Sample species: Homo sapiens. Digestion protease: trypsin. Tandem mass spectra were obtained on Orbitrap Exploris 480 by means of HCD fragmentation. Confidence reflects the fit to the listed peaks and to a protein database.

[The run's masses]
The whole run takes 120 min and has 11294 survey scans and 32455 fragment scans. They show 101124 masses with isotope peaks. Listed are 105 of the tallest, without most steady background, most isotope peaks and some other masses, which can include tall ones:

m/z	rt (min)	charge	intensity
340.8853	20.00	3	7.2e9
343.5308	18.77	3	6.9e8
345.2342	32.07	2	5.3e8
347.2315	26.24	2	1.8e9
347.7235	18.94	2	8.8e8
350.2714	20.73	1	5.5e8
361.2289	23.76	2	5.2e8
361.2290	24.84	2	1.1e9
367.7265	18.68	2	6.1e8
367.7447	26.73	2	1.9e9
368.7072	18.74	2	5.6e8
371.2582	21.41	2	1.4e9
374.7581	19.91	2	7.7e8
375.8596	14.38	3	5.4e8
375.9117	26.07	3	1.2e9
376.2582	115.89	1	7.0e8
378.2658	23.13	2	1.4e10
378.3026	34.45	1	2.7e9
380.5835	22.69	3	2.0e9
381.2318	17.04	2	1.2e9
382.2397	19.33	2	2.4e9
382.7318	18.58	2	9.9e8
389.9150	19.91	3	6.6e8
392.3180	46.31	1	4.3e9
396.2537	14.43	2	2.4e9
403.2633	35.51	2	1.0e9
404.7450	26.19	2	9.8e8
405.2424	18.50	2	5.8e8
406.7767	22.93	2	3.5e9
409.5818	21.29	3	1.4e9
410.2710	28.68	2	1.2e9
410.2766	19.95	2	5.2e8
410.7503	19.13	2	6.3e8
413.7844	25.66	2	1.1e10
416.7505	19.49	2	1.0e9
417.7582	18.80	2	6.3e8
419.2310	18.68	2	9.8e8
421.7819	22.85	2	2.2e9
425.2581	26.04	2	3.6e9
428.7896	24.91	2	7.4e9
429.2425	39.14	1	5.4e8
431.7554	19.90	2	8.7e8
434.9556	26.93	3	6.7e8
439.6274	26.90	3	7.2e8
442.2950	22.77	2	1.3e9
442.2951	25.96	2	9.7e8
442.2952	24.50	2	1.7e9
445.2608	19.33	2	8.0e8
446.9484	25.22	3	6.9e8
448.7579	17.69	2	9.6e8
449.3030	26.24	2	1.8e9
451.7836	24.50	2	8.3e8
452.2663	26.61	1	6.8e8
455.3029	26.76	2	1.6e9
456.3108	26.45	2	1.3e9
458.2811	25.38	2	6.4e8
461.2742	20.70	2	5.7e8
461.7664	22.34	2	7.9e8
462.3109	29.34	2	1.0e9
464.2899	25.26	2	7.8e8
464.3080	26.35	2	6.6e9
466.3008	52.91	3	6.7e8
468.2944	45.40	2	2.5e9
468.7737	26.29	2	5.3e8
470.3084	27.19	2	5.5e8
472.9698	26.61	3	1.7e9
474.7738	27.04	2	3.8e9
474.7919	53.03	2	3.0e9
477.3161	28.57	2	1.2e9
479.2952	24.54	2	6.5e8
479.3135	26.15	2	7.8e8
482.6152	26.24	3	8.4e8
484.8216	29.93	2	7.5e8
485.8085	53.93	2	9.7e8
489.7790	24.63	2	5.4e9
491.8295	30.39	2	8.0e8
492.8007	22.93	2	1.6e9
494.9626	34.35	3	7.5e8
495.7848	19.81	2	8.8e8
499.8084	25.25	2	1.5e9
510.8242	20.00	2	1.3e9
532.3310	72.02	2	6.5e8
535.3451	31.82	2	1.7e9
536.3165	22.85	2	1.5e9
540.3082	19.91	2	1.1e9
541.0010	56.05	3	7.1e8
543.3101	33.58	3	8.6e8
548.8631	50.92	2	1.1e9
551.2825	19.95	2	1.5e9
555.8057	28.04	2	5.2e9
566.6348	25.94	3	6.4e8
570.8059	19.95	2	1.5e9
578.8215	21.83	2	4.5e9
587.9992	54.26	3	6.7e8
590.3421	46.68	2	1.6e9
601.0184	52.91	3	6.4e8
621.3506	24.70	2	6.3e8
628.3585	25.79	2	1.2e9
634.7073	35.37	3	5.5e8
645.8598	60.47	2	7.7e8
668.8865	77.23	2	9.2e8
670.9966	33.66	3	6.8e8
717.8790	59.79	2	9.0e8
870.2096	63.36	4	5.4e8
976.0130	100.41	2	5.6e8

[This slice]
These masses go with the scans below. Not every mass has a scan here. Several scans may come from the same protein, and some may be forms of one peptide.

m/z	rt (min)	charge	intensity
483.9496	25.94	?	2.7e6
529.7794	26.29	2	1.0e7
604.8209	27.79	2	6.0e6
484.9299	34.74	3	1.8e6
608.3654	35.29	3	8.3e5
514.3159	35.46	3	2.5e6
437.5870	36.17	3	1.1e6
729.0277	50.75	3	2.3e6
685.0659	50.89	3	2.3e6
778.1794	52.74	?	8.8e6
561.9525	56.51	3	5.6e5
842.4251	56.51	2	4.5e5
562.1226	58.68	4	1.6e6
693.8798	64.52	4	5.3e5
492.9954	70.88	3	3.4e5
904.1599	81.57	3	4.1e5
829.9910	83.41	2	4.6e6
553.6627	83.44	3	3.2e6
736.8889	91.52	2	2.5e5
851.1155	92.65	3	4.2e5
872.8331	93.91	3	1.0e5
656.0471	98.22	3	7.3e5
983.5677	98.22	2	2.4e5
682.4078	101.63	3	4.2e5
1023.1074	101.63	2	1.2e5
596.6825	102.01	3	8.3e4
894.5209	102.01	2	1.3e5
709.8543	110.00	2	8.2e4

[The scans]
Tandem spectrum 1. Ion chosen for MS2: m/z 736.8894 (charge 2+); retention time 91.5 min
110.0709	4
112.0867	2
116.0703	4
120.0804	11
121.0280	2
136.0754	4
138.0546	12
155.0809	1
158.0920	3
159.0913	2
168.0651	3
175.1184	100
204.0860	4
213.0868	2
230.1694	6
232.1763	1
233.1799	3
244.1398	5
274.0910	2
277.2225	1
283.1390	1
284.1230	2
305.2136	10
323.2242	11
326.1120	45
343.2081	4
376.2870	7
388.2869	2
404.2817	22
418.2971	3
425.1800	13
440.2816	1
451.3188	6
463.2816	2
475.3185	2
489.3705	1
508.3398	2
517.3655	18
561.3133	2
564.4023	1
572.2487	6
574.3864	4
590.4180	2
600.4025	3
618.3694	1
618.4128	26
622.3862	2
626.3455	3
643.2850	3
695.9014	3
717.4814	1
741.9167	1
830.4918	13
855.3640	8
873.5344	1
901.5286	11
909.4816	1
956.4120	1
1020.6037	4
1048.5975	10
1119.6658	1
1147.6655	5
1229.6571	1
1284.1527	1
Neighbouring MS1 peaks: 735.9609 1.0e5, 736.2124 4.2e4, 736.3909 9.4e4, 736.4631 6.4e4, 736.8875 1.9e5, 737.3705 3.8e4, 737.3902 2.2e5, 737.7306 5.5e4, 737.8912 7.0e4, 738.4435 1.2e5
Fragment matches: 175.1184 (y1+ +R), 326.1120 (y2+ +C[Trioxidation]), 425.1800 (y3+ +V), 572.2487 (y4+ +F), 643.2850 (y5+ +A), 855.3640 (y7+ +PD), 956.4120 (y8+ +T), 404.2817 (b1+ +[TMTpro]-V), 517.3655 (b2+ +L), 618.4128 (b3+ +T), 830.4918 (b5+ +PD), 901.5286 (b6+ +A), 1048.5975 (b7+ +F), 1147.6655 (b8+ +V), 158.0920 (y1-NH3+), 600.4025 (b3-H2O+), 376.2870 (a1+), 489.3705 (a2+), 590.4180 (a3+), 873.5344 (a6+), 1020.6037 (a7+), 1119.6658 (a8+), 213.0868 (int(PD)), 284.1230 (int(PDA)), 112.0867 (R-NH3 immonium), 120.0804 (F immonium), 305.2136 (tag ion)
First choice: [TMTpro]-VLTPDAFVC[Trioxidation]R 0.90
From: Plasma kallikrein (KLKB1, P03952)

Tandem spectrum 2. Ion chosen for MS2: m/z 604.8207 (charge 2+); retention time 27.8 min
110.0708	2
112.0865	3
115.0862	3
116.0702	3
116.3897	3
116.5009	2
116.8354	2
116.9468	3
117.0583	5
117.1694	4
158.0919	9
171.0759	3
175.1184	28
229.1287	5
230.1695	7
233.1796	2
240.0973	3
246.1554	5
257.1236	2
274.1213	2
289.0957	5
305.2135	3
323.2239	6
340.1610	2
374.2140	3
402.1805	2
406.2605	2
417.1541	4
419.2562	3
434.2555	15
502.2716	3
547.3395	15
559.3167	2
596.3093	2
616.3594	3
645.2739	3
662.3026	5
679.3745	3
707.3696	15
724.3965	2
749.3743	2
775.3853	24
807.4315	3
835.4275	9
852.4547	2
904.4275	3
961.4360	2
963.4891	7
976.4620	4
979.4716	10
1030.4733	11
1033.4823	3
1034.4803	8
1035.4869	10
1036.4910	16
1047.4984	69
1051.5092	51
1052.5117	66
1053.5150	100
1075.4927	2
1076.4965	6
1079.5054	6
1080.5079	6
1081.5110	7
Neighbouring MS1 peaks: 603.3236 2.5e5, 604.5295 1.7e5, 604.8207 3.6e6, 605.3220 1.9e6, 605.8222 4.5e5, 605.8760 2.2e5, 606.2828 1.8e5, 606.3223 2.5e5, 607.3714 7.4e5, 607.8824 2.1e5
Fragment matches: 175.1184 (y1+ +R), 246.1554 (y2+ +A), 374.2140 (y3+ +Q), 502.2716 (y4+ +Q), 662.3026 (y5+ +C[Carbamidomethyl]), 775.3853 (y6+ +L), 434.2555 (b1+ +[TMTpro]-E), 547.3395 (b2+ +L), 707.3696 (b3+ +C[Carbamidomethyl]), 835.4275 (b4+ +Q), 963.4891 (b5+ +Q), 158.0919 (y1-NH3+), 229.1287 (y2-NH3+), 645.2739 (y5-NH3+), 406.2605 (a1+), 679.3745 (a3+), 807.4315 (a4+), 596.3093 (precursor-NH3++), 402.1805 (int(LC[Carbamidomethyl]Q)), 417.1541 (int(C[Carbamidomethyl]QQ)), 112.0865 (R-NH3 immonium), 305.2135 (tag ion)
First choice: [TMTpro]-ELC[Carbamidomethyl]QQAR 0.99
From: Extracellular sulfatase Sulf-1 (SULF1, Q8IWU6)

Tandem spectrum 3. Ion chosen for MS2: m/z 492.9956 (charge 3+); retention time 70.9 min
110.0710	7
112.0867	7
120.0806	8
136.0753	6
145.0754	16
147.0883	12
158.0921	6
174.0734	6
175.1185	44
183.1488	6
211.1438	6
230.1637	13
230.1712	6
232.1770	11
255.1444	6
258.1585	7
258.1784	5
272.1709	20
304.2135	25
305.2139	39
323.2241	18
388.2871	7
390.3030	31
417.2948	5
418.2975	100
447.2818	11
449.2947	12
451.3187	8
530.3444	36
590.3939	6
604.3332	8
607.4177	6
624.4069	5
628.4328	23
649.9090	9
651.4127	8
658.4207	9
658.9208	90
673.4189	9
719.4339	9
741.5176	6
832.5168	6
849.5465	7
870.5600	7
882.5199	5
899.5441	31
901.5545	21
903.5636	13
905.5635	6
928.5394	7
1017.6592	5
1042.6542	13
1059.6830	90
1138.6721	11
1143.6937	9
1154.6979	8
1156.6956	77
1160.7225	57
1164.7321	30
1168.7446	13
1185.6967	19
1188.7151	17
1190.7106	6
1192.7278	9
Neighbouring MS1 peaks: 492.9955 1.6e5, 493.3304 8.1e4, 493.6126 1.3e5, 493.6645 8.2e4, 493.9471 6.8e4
Fragment matches: 175.1185 (y1+ +R), 607.4177 (y2+ +K[TMTpro]), 304.2135 (y2++), 849.5465 (y4+ +LE), 1059.6830 (y6+ +PI), 530.3444 (y6++), 418.2975 (b1+ +[TMTpro]-I), 628.4328 (b3+ +PI), 741.5176 (b4+ +L), 870.5600 (b5+ +E), 158.0921 (y1-NH3+), 590.3939 (y2-NH3+), 719.4339 (y3-NH3+), 832.5168 (y4-NH3+), 1042.6542 (y6-NH3+), 390.3030 (a1+), 112.0867 (R-NH3 immonium), 305.2139 (tag ion)
First choice: [TMTpro]-IPILEK[TMTpro]R 0.70
From: Coagulation factor VII (F7, P08709) (or a close relative), if the peptide is right

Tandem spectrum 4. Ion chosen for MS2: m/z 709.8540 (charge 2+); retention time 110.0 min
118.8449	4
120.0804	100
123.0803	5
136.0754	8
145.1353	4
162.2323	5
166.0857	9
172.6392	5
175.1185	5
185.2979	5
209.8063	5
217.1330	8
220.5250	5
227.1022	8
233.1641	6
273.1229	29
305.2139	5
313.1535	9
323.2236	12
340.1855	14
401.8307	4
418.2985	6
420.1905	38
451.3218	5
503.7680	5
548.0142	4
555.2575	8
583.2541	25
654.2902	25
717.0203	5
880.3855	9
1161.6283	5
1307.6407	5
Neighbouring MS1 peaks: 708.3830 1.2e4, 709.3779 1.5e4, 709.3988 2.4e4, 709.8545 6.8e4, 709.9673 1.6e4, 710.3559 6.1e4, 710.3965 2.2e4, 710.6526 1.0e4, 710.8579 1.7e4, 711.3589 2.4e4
Fragment matches: no assignments
First choice: unassigned

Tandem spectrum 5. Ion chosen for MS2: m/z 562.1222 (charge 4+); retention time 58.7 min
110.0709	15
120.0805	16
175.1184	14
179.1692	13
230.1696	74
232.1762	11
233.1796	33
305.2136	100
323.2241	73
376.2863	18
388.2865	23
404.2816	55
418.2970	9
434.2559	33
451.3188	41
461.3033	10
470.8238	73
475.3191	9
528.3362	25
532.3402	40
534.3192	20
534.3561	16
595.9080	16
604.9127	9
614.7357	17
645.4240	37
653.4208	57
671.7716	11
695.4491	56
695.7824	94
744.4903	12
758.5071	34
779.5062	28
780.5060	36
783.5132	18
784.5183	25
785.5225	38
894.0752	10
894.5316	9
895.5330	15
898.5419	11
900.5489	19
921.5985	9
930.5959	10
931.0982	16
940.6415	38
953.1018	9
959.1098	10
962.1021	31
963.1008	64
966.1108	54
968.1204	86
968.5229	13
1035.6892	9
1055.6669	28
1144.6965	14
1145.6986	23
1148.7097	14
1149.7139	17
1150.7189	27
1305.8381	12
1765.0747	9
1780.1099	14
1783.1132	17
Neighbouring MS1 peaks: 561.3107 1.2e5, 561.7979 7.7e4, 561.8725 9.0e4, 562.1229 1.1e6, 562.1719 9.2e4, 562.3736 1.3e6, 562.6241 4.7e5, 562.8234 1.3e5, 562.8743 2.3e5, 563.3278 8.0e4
Fragment matches: 451.3188 (y1+ +K[TMTpro]), 940.6415 (y3+ +GK[TMTpro]), 470.8238 (y3++), 1055.6669 (y4+ +N[Deamidated]), 528.3362 (y4++), 744.4903 (y5++ +K[TMTpro]), 534.3561 (y6+++ +I), 921.5985 (y8++ +QL), 614.7357 (y8+++), 461.3033 (y8++++), 404.2816 (b1+ +[TMTpro]-V), 532.3402 (b2+ +Q), 645.4240 (b3+ +L), 758.5071 (b4+ +I), 595.9080 (b5++ +K[TMTpro]), 1305.8381 (b6+ +N[Deamidated]), 653.4208 (b6++), 376.2863 (a1+), 305.2136 (tag ion)
First choice: [TMTpro]-VQLIK[TMTpro]N[Deamidated]GK[TMTpro]K[TMTpro] 0.99
From: Small ribosomal subunit protein uS12 (RPS23, P62266)

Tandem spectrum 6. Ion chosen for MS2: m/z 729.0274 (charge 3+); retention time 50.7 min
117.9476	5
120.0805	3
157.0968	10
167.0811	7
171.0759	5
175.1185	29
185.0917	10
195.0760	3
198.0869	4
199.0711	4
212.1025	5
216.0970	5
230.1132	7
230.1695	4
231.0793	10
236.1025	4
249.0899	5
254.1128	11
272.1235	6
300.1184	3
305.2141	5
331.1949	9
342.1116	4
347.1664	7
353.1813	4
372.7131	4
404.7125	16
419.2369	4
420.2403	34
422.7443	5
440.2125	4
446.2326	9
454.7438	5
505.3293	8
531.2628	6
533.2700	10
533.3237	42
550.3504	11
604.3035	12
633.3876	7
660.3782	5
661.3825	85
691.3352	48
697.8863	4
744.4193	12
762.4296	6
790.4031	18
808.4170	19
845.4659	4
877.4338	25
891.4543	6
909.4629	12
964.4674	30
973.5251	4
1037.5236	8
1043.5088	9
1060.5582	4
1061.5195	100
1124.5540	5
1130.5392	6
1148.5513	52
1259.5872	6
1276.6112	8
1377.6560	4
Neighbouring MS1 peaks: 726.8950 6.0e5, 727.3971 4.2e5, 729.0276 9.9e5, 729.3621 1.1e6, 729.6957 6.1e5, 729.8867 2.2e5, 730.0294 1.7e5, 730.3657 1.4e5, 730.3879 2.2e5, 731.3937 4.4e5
Fragment matches: 175.1185 (y1+ +R), 347.1664 (y3+ +GD), 446.2326 (y4+ +V), 533.2700 (y5+ +S), 604.3035 (y6+ +A), 691.3352 (y7+ +S), 790.4031 (y8+ +V), 877.4338 (y9+ +S), 964.4674 (y10+ +S), 1061.5195 (y11+ +P), 531.2628 (y11++), 1148.5513 (y12+ +S), 1276.6112 (y13+ +Q), 1377.6560 (y14+ +T), 420.2403 (b1+ +[TMTpro]-D), 533.3237 (b2+ +I), 661.3825 (b3+ +Q), 808.4170 (b4+ +M[Oxidation]), 909.4629 (b5+ +T), 1037.5236 (b6+ +Q), 1124.5540 (b7+ +S), 1043.5088 (y11-H2O+), 1130.5392 (y12-H2O+), 1259.5872 (y13-NH3+), 744.4193 (b4-CH4SO+), 845.4659 (b5-CH4SO+), 891.4543 (b5-H2O+), 973.5251 (b6-CH4SO+), 1060.5582 (b7-CH4SO+), 505.3293 (a2+), 633.3876 (a3+), 157.0968 (int(VG)), 167.0811 (int(SP-H2O)), 185.0917 (int(SP)), 198.0869 (int(QS-H2O)), 212.1025 (int(TQ-H2O)), 216.0970 (int(QS)), 230.1132 (int(TQ)), 231.0793 (int(M[Oxidation]T-H2O)), 249.0899 (int(M[Oxidation]T)), 254.1128 (int(SPS-H2O)), 272.1235 (int(SPS)), 305.2141 (tag ion)
First choice: [TMTpro]-DIQM[Oxidation]TQSPSSVSASVGDR 0.99
From: Immunoglobulin kappa variable 1D-12 (IGKV1D-12, P01611) (or a close relative)

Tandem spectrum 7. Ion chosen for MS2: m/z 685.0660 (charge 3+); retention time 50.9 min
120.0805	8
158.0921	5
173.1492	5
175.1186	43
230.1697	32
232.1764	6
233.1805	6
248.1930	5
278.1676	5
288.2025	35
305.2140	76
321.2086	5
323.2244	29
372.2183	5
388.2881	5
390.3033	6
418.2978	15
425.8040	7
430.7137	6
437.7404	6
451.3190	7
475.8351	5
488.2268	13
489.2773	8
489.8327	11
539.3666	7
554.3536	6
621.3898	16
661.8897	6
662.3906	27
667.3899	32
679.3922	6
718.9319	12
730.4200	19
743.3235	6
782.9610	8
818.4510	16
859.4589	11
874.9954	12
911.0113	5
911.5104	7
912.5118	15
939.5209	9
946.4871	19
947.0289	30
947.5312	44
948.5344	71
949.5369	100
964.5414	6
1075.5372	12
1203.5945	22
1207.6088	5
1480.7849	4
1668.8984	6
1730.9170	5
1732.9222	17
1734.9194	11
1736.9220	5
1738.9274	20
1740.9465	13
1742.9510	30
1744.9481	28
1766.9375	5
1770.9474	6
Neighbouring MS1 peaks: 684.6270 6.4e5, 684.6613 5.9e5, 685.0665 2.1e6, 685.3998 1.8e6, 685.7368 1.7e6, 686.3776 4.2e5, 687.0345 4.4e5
Fragment matches: 175.1186 (y1+ +R), 489.2773 (y4+ +SQV), 730.4200 (y6+ +LQ), 859.4589 (y7+ +E), 946.4871 (y8+ +S), 1075.5372 (y9+ +Q[Deamidated]), 1203.5945 (y10+ +Q), 818.4510 (y11++ +K[TMTpro]), 418.2978 (b1+ +[TMTpro]-L), 425.8040 (b2++ +K[TMTpro]), 489.8327 (b3++ +Q), 554.3536 (b4++ +Q[Deamidated]), 662.3906 (b6++ +SE), 718.9319 (b7++ +L), 782.9610 (b8++ +Q), 158.0921 (y1-NH3+), 390.3033 (a1+), 679.3922 (precursor-NH3+++), 305.2140 (tag ion)
First choice: [TMTpro]-LK[TMTpro]QQ[Deamidated]SELQSQVR 0.99
From: LIM and SH3 domain protein 1 (LASP1, Q14847)

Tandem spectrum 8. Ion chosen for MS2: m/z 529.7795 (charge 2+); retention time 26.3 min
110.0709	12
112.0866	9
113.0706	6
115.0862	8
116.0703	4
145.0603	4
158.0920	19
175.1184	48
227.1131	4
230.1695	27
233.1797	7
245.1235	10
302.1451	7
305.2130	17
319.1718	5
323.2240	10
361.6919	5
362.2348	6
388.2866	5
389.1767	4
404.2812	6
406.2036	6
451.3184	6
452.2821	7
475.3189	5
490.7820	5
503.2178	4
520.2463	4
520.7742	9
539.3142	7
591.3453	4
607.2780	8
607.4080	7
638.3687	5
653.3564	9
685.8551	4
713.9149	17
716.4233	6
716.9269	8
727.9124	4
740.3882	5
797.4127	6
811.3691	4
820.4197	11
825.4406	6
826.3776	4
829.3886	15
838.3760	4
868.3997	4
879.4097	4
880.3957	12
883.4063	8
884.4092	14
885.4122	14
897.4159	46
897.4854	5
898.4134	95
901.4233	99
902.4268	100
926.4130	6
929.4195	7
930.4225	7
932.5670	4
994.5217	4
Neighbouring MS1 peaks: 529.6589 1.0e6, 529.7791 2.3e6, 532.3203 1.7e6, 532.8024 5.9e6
Fragment matches: 175.1184 (y1+ +R), 319.1718 (y3+ +GS), 406.2036 (y4+ +S), 520.2463 (y5+ +N), 607.2780 (y6+ +S), 452.2821 (b1+ +[TMTpro]-F), 539.3142 (b2+ +S), 653.3564 (b3+ +N), 740.3882 (b4+ +S), 797.4127 (b5+ +G), 158.0920 (y1-NH3+), 245.1235 (y2-NH3+), 302.1451 (y3-NH3+), 389.1767 (y4-NH3+), 503.2178 (y5-NH3+), 520.7742 (precursor-H2O++), 112.0866 (R-NH3 immonium), 305.2130 (tag ion)
First choice: [TMTpro]-FSNSGSR 0.99
From: Phospholipase A2, membrane associated (PLA2G2A, P14555)

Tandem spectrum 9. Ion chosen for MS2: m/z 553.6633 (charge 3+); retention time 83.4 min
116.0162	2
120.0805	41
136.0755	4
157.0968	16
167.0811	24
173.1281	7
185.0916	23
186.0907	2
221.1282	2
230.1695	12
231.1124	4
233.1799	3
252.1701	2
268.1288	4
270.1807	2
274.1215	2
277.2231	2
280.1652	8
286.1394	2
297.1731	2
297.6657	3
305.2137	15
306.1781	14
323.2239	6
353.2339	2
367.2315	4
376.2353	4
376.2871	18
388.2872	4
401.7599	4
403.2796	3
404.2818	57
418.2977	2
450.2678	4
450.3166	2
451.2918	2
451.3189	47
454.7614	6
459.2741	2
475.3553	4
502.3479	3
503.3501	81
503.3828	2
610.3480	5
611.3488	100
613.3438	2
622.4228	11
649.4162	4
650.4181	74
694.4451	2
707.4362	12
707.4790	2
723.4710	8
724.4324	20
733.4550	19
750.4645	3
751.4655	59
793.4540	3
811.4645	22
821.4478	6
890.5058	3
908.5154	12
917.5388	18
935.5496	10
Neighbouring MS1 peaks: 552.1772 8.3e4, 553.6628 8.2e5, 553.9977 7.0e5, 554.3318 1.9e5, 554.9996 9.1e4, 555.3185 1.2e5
Fragment matches: 451.3189 (y1+ +K[TMTpro]), 611.3488 (y2+ +C[Carbamidomethyl]), 306.1781 (y2++), 724.4324 (y3+ +I), 811.4645 (y4+ +S), 908.5154 (y5+ +P), 454.7614 (y5++), 404.2818 (b1+ +[TMTpro]-V), 503.3501 (b2+ +V), 650.4181 (b3+ +F), 751.4655 (b4+ +T), 935.5496 (b6+ +PS), 297.6657 (y2-NH3++), 793.4540 (y4-H2O+), 890.5058 (y5-H2O+), 733.4550 (b4-H2O+), 917.5388 (b6-H2O+), 376.2871 (a1+), 475.3553 (a2+), 622.4228 (a3+), 723.4710 (a4+), 157.0968 (int(PS-CO)), 167.0811 (int(PS-H2O)), 185.0916 (int(PS)), 268.1288 (int(TPS-H2O)), 274.1215 (int(IC[Carbamidomethyl])), 286.1394 (int(TPS)), 120.0805 (F immonium), 305.2137 (tag ion)
First choice: [TMTpro]-VVFTPSIC[Carbamidomethyl]K[TMTpro] 0.99
From: Latent-transforming growth factor beta-binding protein 1 (LTBP1, Q14766)

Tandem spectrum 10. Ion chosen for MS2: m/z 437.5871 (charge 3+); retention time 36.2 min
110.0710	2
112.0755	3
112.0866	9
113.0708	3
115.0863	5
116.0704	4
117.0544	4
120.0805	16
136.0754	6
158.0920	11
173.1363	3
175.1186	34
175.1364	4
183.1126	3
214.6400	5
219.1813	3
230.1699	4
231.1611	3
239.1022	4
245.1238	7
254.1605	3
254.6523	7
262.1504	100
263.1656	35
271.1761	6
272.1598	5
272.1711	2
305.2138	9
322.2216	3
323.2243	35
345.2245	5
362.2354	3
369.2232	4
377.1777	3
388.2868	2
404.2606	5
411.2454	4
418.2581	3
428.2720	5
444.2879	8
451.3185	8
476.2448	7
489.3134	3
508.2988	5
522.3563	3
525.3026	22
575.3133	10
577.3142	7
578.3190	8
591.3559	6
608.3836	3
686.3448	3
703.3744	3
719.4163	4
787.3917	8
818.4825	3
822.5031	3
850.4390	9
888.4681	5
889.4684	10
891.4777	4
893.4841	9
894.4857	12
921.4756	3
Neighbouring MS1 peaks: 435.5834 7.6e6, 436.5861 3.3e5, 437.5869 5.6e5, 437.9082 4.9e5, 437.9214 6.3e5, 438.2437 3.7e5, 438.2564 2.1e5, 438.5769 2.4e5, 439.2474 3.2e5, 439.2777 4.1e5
Fragment matches: 175.1186 (y1+ +R), 262.1504 (y2+ +S), 377.1777 (y3+ +D), 476.2448 (y4+ +V), 575.3133 (y5+ +V), 703.3744 (y6+ +Q), 850.4390 (y7+ +F), 231.1611 (b1++ +[TMTpro]-R), 608.3836 (b2+ +F), 418.2581 (b4++ +QV), 525.3026 (b6++ +VD), 158.0920 (y1-NH3+), 245.1238 (y2-NH3+), 686.3448 (y6-NH3+), 591.3559 (b2-NH3+), 719.4163 (b3-NH3+), 818.4825 (b4-NH3+), 112.0866 (R-NH3 immonium), 120.0805 (F immonium), 305.2138 (tag ion)
First choice: [TMTpro]-RFQVVDSR 0.99
From: 3-mercaptopyruvate sulfurtransferase (MPST, P25325)

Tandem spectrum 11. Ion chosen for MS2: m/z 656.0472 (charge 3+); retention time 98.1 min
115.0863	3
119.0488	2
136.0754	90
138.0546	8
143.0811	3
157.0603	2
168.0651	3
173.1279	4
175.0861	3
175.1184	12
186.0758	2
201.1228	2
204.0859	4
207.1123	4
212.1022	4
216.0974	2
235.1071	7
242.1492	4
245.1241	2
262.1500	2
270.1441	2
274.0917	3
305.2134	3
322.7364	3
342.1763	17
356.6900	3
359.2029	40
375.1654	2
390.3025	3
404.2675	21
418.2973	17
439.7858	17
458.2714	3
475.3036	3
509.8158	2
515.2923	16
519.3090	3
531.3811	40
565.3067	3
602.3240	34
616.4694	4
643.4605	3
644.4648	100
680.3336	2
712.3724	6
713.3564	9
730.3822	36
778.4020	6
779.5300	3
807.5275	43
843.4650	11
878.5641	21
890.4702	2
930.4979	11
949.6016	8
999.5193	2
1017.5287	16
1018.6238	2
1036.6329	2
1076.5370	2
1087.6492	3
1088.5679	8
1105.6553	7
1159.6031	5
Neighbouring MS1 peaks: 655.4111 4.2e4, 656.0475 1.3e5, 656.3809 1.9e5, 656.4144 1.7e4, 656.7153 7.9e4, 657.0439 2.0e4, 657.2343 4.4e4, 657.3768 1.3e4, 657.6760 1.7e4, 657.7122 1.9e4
Fragment matches: 175.1184 (y1+ +R), 262.1500 (y2+ +S), 359.2029 (y3+ +P), 458.2714 (y4+ +V), 515.2923 (y5+ +G), 602.3240 (y6+ +S), 730.3822 (y7+ +Q), 843.4650 (y8+ +L), 930.4979 (y9+ +S), 1017.5287 (y10+ +S), 1088.5679 (y11+ +A), 1159.6031 (y12+ +A), 418.2973 (b1+ +[TMTpro]-L), 531.3811 (b2+ +L), 644.4648 (b3+ +I), 807.5275 (b4+ +Y), 878.5641 (b5+ +A), 949.6016 (b6+ +A), 1036.6329 (b7+ +S), 245.1241 (y2-NH3+), 342.1763 (y3-NH3+), 712.3724 (y7-H2O+), 713.3564 (y7-NH3+), 356.6900 (y7-H2O++), 999.5193 (y10-H2O+), 1018.6238 (b7-H2O+), 1105.6553 (b8-H2O+), 390.3025 (a1+), 616.4694 (a3+), 779.5300 (a4+), 115.0863 (int(AA-CO)), 143.0811 (int(AA)), 173.1279 (int(SL-CO)), 201.1228 (int(SL)), 207.1123 (int(YA-CO)), 216.0974 (int(QS)), 235.1071 (int(YA)), 242.1492 (int(LQ)), 136.0754 (Y immonium), 305.2134 (tag ion)
First choice: [TMTpro]-LLIYAASSLQSGVPSR 0.99
From: Immunoglobulin kappa variable 1D-12 (IGKV1D-12, P01611) (or a close relative)

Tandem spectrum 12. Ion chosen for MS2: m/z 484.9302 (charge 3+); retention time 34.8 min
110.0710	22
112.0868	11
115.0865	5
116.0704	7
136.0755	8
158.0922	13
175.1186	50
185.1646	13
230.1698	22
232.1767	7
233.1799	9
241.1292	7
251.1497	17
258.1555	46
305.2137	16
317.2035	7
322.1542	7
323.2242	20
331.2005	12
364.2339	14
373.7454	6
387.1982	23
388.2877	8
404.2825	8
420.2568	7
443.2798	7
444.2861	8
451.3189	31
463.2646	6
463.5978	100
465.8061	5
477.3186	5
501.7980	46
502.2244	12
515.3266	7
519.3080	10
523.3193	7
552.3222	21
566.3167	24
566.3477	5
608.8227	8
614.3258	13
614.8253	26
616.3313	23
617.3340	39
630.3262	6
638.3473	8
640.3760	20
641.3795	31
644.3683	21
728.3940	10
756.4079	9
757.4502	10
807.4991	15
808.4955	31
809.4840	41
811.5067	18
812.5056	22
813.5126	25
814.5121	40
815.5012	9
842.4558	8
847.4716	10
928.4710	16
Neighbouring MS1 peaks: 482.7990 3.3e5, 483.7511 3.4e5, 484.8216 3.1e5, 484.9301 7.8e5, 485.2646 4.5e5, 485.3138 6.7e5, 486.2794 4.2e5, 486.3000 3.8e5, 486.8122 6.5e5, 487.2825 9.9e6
Fragment matches: 175.1186 (y1+ +R), 322.1542 (y2+ +M[Oxidation]), 331.2005 (b3++ +[TMTpro]-RAE), 444.2861 (b5++ +IL), 501.7980 (b6++ +D), 566.3167 (b7++ +E), 158.0922 (y1-NH3+), 258.1555 (y2-CH4SO+), 387.1982 (y3-CH4SO+), 502.2244 (y4-CH4SO+), 728.3940 (y6-CH4SO+), 928.4710 (y8-CH4SO+), 515.3266 (b2-NH3+), 644.3683 (b3-NH3+), 757.4502 (b4-NH3+), 463.5978 (precursor-CH4SO+++), 112.0868 (R-NH3 immonium), 305.2137 (tag ion)
First choice: [TMTpro]-RAEILDEM[Oxidation]R 0.99
From: 2'-5'-oligoadenylate synthase 3 (OAS3, Q9Y6K5)

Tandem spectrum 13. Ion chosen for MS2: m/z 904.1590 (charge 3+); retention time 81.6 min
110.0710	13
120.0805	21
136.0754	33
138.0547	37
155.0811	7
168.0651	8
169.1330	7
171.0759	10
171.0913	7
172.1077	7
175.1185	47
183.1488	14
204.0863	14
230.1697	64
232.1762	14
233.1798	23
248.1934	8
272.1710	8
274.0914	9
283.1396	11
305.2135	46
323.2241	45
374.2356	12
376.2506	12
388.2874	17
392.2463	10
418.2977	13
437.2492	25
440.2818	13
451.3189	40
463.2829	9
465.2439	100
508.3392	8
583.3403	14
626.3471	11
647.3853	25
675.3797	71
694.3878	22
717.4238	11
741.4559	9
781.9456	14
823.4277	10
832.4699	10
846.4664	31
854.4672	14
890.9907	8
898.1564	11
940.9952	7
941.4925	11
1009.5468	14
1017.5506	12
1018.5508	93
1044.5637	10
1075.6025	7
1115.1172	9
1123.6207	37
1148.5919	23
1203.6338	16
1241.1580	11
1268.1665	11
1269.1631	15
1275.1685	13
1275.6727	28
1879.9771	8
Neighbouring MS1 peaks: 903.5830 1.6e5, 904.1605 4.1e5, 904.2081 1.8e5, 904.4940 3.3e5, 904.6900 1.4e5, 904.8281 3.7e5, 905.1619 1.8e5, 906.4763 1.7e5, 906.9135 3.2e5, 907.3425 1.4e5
Fragment matches: 175.1185 (y1+ +R), 694.3878 (y6+), 823.4277 (y7+ +E), 1148.5919 (y10+ +EPV), 890.9907 (y13++ +AK[TMTpro]E), 1018.5508 (y16++ +PGT), 1123.6207 (y18++ +PL), 465.2439 (b1+ +[TMTpro]-C[Carbamidomethyl]), 675.3797 (b3+ +PL), 717.4238 (b8++), 781.9456 (b9++ +E), 846.4664 (b10++ +E), 1044.5637 (b14++), 1009.5468 (y16-H2O++), 437.2492 (a1+), 647.3853 (a3+), 898.1564 (precursor-H2O+++), 155.0811 (int(PG)), 120.0805 (F immonium), 305.2135 (tag ion)
First choice: [TMTpro]-C[Carbamidomethyl]PLPGTAK[TMTpro]EEPVEALTFSR 0.99
From: a variant or close relative of Latent-transforming growth factor beta-binding protein 1 (LTBP1, Q14766)

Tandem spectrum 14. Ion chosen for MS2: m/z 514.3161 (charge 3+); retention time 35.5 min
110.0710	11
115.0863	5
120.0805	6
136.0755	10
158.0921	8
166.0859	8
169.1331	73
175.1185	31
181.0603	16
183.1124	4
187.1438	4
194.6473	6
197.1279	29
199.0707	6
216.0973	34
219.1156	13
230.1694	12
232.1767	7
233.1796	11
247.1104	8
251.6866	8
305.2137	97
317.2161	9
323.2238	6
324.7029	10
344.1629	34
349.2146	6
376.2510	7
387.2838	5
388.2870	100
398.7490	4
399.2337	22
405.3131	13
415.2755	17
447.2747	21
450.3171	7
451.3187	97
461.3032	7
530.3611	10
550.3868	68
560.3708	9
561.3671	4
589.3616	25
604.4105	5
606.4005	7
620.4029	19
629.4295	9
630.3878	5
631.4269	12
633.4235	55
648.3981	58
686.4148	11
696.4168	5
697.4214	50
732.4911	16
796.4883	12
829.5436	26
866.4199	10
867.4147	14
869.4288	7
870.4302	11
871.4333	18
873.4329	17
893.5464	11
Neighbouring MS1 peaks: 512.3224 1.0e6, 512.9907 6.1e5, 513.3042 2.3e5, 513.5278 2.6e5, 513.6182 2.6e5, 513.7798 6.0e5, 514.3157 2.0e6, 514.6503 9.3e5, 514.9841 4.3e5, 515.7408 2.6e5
Fragment matches: 451.3187 (y1+ +K[TMTpro]), 550.3868 (y2+ +V), 697.4214 (y3+ +M[Oxidation]), 349.2146 (y3++), 796.4883 (y4+ +V), 398.7490 (y4++), 893.5464 (y5+ +P), 447.2747 (y5++), 216.0973 (b2+ +SQ), 648.3981 (b3+ +K[TMTpro]), 324.7029 (b3++), 633.4235 (y3-CH4SO+), 317.2161 (y3-CH4SO++), 732.4911 (y4-CH4SO+), 829.5436 (y5-CH4SO+), 415.2755 (y5-CH4SO++), 199.0707 (b2-NH3+), 630.3878 (b3-H2O+), 620.4029 (a3+), 344.1629 (int(PVM[Oxidation])), 629.4295 (int(K[TMTpro]PV)), 305.2137 (tag ion)
First choice: SQK[TMTpro]PVM[Oxidation]VK[TMTpro] 0.99
From: Large ribosomal subunit protein eL28 (RPL28, P46779)

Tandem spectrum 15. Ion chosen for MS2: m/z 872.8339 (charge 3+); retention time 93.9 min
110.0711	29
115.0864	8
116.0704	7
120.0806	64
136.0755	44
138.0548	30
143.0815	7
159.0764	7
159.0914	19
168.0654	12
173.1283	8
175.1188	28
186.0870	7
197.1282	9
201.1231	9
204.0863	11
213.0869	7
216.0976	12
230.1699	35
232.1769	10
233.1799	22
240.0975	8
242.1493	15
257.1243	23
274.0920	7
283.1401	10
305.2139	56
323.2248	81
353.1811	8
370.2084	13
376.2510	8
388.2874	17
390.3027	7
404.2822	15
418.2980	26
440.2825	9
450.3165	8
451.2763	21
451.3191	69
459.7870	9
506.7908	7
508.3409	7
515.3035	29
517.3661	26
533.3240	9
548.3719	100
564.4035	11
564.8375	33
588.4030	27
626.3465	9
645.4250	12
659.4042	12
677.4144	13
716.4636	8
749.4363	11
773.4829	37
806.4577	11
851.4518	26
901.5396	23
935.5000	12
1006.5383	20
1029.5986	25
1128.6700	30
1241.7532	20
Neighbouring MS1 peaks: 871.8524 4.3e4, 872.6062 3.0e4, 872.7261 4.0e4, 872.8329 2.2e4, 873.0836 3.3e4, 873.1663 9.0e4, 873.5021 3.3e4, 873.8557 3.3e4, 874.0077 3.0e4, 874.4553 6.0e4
Fragment matches: 451.3191 (y1+ +K[TMTpro]), 548.3719 (y2+ +P), 677.4144 (y3+ +E), 806.4577 (y4+ +E), 935.5000 (y5+ +E), 1006.5383 (y6+ +A), 418.2980 (b1+ +[TMTpro]-L), 517.3661 (b2+ +V), 588.4030 (b3+ +A), 645.4250 (b4+ +G), 773.4829 (b5+ +Q), 901.5396 (b6+ +Q), 1029.5986 (b7+ +Q), 1128.6700 (b8+ +V), 1241.7532 (b9+ +L), 659.4042 (y3-H2O+), 390.3027 (a1+), 257.1243 (int(AGQ)), 370.2084 (int(LQQ)), 305.2139 (tag ion)
First choice: [TMTpro]-LVAGQQQVLQQLAEEEPK[TMTpro] 0.99
From: 1-phosphatidylinositol 4,5-bisphosphate phosphodiesterase beta-3 (PLCB3, Q01970)

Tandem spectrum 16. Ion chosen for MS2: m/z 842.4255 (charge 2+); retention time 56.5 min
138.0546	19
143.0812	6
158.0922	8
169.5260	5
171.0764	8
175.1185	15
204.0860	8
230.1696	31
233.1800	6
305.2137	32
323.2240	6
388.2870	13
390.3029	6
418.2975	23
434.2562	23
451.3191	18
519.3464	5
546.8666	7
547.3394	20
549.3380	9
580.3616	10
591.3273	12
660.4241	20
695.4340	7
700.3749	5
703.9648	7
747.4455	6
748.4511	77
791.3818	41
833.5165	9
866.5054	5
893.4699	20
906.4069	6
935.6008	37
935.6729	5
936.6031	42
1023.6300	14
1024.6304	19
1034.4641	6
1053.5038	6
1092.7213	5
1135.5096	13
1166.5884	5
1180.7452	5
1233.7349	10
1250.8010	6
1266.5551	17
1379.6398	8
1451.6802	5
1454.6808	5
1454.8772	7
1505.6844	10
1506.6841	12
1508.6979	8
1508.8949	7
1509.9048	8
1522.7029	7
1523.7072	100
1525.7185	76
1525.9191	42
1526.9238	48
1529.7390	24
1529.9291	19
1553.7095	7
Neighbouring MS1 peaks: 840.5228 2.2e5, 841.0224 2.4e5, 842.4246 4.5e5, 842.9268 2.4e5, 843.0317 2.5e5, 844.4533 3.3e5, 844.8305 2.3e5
Fragment matches: 175.1185 (y1+ +R), 791.3818 (y6+), 906.4069 (y7+ +D), 1034.4641 (y8+ +Q), 1135.5096 (y9+ +T), 1266.5551 (y10+ +M), 418.2975 (b1+ +[TMTpro]-L), 549.3380 (b2+ +M), 893.4699 (b5+ +TQD), 1053.5038 (b6+ +C[Carbamidomethyl]), 1166.5884 (b7+ +L), 158.0922 (y1-NH3+), 390.3029 (a1+), 305.2137 (tag ion)
First choice: [TMTpro]-LMTQDC[Carbamidomethyl]LQQSR 0.99
From: Coagulation factor VII (F7, P08709)

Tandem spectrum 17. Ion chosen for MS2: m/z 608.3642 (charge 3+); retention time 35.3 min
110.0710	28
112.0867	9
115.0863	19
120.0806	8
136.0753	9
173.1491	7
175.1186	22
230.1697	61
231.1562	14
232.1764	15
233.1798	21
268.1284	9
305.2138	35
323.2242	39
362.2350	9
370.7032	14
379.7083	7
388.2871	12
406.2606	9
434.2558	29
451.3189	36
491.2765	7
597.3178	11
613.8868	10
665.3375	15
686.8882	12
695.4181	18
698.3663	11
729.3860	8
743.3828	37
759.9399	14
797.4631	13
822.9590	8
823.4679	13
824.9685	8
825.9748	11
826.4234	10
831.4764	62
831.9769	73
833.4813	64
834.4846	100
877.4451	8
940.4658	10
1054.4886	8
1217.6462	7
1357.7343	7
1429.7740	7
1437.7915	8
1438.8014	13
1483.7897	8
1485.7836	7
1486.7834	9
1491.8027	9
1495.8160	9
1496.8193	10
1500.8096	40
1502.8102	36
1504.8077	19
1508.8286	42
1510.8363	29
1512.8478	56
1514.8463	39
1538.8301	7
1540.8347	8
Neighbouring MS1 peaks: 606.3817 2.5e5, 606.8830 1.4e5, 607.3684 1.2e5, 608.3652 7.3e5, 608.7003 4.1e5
Fragment matches: 451.3189 (y1+ +K[TMTpro]), 613.8868 (y5++), 695.4181 (y6++ +Y), 434.2558 (b1+ +[TMTpro]-E), 597.3178 (b2+ +Y), 698.3663 (b3+ +T), 826.4234 (b4+ +Q), 940.4658 (b5+ +N), 686.8882 (b6++ +K[TMTpro]), 406.2606 (a1+), 136.0753 (Y immonium), 305.2138 (tag ion)
First choice: [TMTpro]-EYTQNK[TMTpro]K[TMTpro] 0.90
From: Tumor necrosis factor alpha-induced protein 8 (TNFAIP8, O95379)

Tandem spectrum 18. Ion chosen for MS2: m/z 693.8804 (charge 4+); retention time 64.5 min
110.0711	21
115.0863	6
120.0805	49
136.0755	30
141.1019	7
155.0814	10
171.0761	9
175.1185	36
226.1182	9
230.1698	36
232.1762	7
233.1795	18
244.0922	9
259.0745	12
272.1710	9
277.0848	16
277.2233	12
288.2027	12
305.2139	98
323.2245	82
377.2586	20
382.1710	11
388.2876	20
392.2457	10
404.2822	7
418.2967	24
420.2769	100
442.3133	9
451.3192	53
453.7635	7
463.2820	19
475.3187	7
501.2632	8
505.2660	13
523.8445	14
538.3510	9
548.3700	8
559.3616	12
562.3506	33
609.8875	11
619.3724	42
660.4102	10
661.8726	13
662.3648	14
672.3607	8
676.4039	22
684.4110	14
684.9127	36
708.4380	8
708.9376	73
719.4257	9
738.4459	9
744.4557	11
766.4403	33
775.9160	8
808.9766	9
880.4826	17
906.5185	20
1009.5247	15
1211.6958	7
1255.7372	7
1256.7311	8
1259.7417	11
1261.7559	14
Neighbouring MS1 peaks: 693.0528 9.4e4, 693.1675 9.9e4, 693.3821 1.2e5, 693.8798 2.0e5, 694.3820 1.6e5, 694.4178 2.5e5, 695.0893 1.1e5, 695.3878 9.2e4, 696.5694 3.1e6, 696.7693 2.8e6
Fragment matches: 451.3192 (y1+ +K[TMTpro]), 442.3133 (y2++ +K[TMTpro]), 523.8445 (y3++ +Y), 559.3616 (y4++ +A), 609.8875 (y5++ +T), 660.4102 (y6++ +T), 708.9376 (y7++ +P), 744.4557 (y8++ +A), 808.9766 (y9++ +E), 392.2457 (b1+ +[TMTpro]-S), 463.2820 (b2+ +A), 562.3506 (b3+ +V), 619.3724 (b4+ +G), 766.4403 (b5+ +F), 880.4826 (b6+ +N), 1009.5247 (b7+ +E), 738.4459 (a5+), 120.0805 (F immonium), 136.0755 (Y immonium), 305.2139 (tag ion)
First choice: [TMTpro]-SAVGFNEM[Oxidation]EAPTTAYK[TMTpro]K[TMTpro] 0.99
From: Hematopoietic lineage cell-specific protein (HCLS1, P14317)

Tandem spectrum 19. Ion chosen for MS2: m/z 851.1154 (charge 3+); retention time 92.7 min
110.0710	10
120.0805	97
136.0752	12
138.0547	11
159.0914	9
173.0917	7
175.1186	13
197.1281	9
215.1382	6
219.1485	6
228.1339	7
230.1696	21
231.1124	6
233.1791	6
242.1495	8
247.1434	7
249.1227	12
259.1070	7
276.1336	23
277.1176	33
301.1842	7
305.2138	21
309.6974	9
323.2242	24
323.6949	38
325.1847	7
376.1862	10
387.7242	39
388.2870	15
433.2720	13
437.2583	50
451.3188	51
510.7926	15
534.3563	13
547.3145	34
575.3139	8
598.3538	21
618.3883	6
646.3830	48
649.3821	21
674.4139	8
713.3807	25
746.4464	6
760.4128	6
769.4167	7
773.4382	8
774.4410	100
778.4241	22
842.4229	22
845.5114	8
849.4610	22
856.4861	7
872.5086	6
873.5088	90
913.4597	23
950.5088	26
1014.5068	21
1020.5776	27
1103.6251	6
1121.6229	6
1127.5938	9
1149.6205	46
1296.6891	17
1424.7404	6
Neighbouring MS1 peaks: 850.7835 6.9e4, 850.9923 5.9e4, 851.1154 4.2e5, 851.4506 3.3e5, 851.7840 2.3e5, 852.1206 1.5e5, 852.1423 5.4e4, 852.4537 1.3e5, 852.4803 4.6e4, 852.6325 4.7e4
Fragment matches: 451.3188 (y1+ +K[TMTpro]), 598.3538 (y2+ +M[Oxidation]), 713.3807 (y3+ +D), 842.4229 (y4+ +E), 913.4597 (y5+ +A), 1014.5068 (y6+ +T), 1127.5938 (y7+ +L), 433.2720 (b1+ +[TMTpro]-Q), 547.3145 (b2+ +N), 646.3830 (b3+ +V), 774.4410 (b4+ +Q), 873.5088 (b5+ +V), 1020.5776 (b6+ +F), 1149.6205 (b7+ +E), 1296.6891 (b8+ +F), 1424.7404 (b9+ +Q), 534.3563 (y2-CH4SO+), 649.3821 (y3-CH4SO+), 778.4241 (y4-CH4SO+), 849.4610 (y5-CH4SO+), 950.5088 (y6-CH4SO+), 856.4861 (b5-NH3+), 618.3883 (a3+), 746.4464 (a4+), 845.5114 (a5+), 1121.6229 (a7+), 173.0917 (int(TA)), 197.1281 (int(LT-H2O)), 215.1382 (int(LT)), 219.1485 (int(VF-CO)), 228.1339 (int(VQ)), 242.1495 (int(QL)), 247.1434 (int(VF)), 249.1227 (int(FE-CO)), 259.1070 (int(FE-H2O)), 276.1336 (int(FQ)), 277.1176 (int(FE)), 376.1862 (int(VFE)), 120.0805 (F immonium), 305.2138 (tag ion)
First choice: [TMTpro]-QNVQVFEFQLTAEDM[Oxidation]K[TMTpro] 0.99
From: Aldo-keto reductase family 1 member C3 (AKR1C3, P42330)

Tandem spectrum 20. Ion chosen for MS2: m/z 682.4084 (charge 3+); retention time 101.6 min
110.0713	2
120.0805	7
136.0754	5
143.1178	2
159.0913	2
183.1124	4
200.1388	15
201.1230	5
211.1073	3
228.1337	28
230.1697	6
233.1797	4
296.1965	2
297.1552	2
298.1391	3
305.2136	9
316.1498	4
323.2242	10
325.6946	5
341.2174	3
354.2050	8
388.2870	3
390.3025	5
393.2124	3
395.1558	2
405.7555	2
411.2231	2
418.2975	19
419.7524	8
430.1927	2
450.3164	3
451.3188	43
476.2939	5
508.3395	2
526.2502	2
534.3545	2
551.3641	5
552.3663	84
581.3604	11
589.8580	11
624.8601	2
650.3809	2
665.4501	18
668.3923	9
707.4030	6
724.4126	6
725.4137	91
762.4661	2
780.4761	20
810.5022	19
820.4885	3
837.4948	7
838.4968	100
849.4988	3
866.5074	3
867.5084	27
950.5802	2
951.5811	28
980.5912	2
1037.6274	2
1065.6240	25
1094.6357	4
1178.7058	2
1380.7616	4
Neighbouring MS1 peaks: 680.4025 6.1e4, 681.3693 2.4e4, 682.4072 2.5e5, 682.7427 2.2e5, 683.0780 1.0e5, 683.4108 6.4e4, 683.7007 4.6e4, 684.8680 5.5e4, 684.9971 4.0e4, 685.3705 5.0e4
Fragment matches: 451.3188 (y1+ +K[TMTpro]), 552.3663 (y2+ +T), 665.4501 (y3+ +I), 780.4761 (y4+ +D), 867.5084 (y5+ +S), 980.5912 (y6+ +L), 1094.6357 (y7+ +N), 418.2975 (b1+ +[TMTpro]-I), 581.3604 (b2+ +Y), 668.3923 (b3+ +S), 725.4137 (b4+ +G), 838.4968 (b5+ +I), 951.5811 (b6+ +L), 1065.6240 (b7+ +N), 1178.7058 (b8+ +L), 1380.7616 (b10+ +SD), 534.3545 (y2-H2O+), 762.4661 (y4-H2O+), 849.4988 (y5-H2O+), 724.4126 (y11-NH3++), 650.3809 (b3-H2O+), 707.4030 (b4-H2O+), 820.4885 (b5-H2O+), 390.3025 (a1+), 810.5022 (a5+), 1037.6274 (a7+), 183.1124 (int(LS-H2O)), 200.1388 (int(LN-CO)), 201.1230 (int(LS)), 228.1337 (int(LN)), 298.1391 (int(LSD-H2O)), 316.1498 (int(LSD)), 341.2174 (int(ILN)), 430.1927 (int(NLSD)), 136.0754 (Y immonium), 305.2136 (tag ion)
First choice: [TMTpro]-IYSGILNLSDITK[TMTpro] 0.99
From: Plasma kallikrein (KLKB1, P03952)

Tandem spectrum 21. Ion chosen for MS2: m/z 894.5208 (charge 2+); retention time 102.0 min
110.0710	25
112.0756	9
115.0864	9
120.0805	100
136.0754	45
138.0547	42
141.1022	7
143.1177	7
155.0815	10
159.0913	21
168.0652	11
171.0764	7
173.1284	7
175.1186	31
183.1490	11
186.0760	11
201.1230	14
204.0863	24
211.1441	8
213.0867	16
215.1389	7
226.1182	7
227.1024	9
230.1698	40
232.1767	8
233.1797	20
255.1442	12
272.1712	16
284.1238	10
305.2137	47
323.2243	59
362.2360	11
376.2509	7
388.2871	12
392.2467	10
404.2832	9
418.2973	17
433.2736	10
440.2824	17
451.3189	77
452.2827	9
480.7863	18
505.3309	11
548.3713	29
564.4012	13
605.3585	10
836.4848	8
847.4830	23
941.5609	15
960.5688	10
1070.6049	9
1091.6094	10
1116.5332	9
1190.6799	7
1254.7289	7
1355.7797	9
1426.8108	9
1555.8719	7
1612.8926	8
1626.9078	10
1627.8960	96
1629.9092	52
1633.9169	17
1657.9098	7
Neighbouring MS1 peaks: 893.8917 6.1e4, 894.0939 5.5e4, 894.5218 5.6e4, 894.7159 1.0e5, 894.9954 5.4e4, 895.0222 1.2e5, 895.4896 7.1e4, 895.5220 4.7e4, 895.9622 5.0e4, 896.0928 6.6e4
Fragment matches: 175.1186 (y1+ +R), 272.1712 (y2+ +P), 941.5609 (y8+), 1070.6049 (y9+ +E), 1254.7289 (y11+ +AL), 1355.7797 (y12+ +T), 1426.8108 (y13+ +A), 362.2360 (b1+ +[TMTpro]-G), 433.2736 (b2+ +A), 605.3585 (b4+ +TA), 847.4830 (b6+ +LE), 960.5688 (b7+ +L), 1091.6094 (b8+ +M), 1190.6799 (b9+ +V), 255.1442 (y2-NH3+), 305.2137 (tag ion)
First choice: [TMTpro]-GATALELMVLNVPR 0.99
From: Coagulation factor VII (F7, P08709)

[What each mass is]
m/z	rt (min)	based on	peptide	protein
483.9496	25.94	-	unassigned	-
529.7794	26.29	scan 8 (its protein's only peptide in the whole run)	[TMTpro]-FSNSGSR	PLA2G2A (rests on one peptide)
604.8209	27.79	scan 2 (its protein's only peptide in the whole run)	[TMTpro]-ELC[Carbamidomethyl]QQAR	SULF1 (rests on one peptide)
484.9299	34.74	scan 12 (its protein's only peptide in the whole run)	[TMTpro]-RAEILDEM[Oxidation]R	OAS3 (rests on one peptide)
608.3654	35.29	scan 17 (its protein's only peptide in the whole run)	[TMTpro]-EYTQNK[TMTpro]K[TMTpro]	TNFAIP8 (rests on one peptide)
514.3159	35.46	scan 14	SQK[TMTpro]PVM[Oxidation]VK[TMTpro]	RPL28
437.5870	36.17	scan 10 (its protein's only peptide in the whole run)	[TMTpro]-RFQVVDSR	MPST (rests on one peptide)
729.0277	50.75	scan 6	[TMTpro]-DIQM[Oxidation]TQSPSSVSASVGDR	IGKV1D-12 (or a close relative)
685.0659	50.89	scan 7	[TMTpro]-LK[TMTpro]QQ[Deamidated]SELQSQVR	LASP1
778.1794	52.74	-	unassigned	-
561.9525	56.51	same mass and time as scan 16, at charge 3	[TMTpro]-LMTQDC[Carbamidomethyl]LQQSR	F7
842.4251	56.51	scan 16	[TMTpro]-LMTQDC[Carbamidomethyl]LQQSR	F7
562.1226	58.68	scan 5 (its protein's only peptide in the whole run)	[TMTpro]-VQLIK[TMTpro]N[Deamidated]GK[TMTpro]K[TMTpro]	RPS23 (rests on one peptide)
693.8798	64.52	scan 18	[TMTpro]-SAVGFNEM[Oxidation]EAPTTAYK[TMTpro]K[TMTpro]	HCLS1
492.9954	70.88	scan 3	[TMTpro]-IPILEK[TMTpro]R (uncertain)	F7 (or a close relative), if the peptide is right
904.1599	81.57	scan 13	[TMTpro]-C[Carbamidomethyl]PLPGTAK[TMTpro]EEPVEALTFSR	a variant or close relative of LTBP1
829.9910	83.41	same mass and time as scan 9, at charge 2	[TMTpro]-VVFTPSIC[Carbamidomethyl]K[TMTpro]	LTBP1
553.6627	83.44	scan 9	[TMTpro]-VVFTPSIC[Carbamidomethyl]K[TMTpro]	LTBP1
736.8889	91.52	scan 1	[TMTpro]-VLTPDAFVC[Trioxidation]R	KLKB1
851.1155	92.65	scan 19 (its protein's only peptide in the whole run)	[TMTpro]-QNVQVFEFQLTAEDM[Oxidation]K[TMTpro]	AKR1C3 (rests on one peptide)
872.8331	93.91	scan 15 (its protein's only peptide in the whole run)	[TMTpro]-LVAGQQQVLQQLAEEEPK[TMTpro]	PLCB3 (rests on one peptide)
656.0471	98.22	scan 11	[TMTpro]-LLIYAASSLQSGVPSR	IGKV1D-12 (or a close relative)
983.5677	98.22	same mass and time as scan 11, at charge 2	[TMTpro]-LLIYAASSLQSGVPSR	IGKV1D-12 (or a close relative)
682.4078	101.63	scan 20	[TMTpro]-IYSGILNLSDITK[TMTpro]	KLKB1
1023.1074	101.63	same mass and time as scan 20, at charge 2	[TMTpro]-IYSGILNLSDITK[TMTpro]	KLKB1
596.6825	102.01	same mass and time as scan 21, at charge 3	[TMTpro]-GATALELMVLNVPR	F7
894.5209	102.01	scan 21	[TMTpro]-GATALELMVLNVPR	F7
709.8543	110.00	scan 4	unassigned	-

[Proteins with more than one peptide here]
- Scans 1 and 20: 2 peptides of Plasma kallikrein (KLKB1, P03952). These scans cover residues 219-228 and 447-459 of its 638 residues.
- Scans 6 and 11: 2 peptides of Immunoglobulin kappa variable 1D-12 (IGKV1D-12, P01611). These scans cover residues 23-40 and 68-83 of its 117 residues. Each could also come from a close relative.
- Scans 9 and 13: 2 peptides of Latent-transforming growth factor beta-binding protein 1 (LTBP1, Q14766) or of its close relatives.
- Scans 16 and 21: 2 peptides of Coagulation factor VII (F7, P08709). These scans cover residues 351-375 of its 466 residues. Scan 3 may belong here too.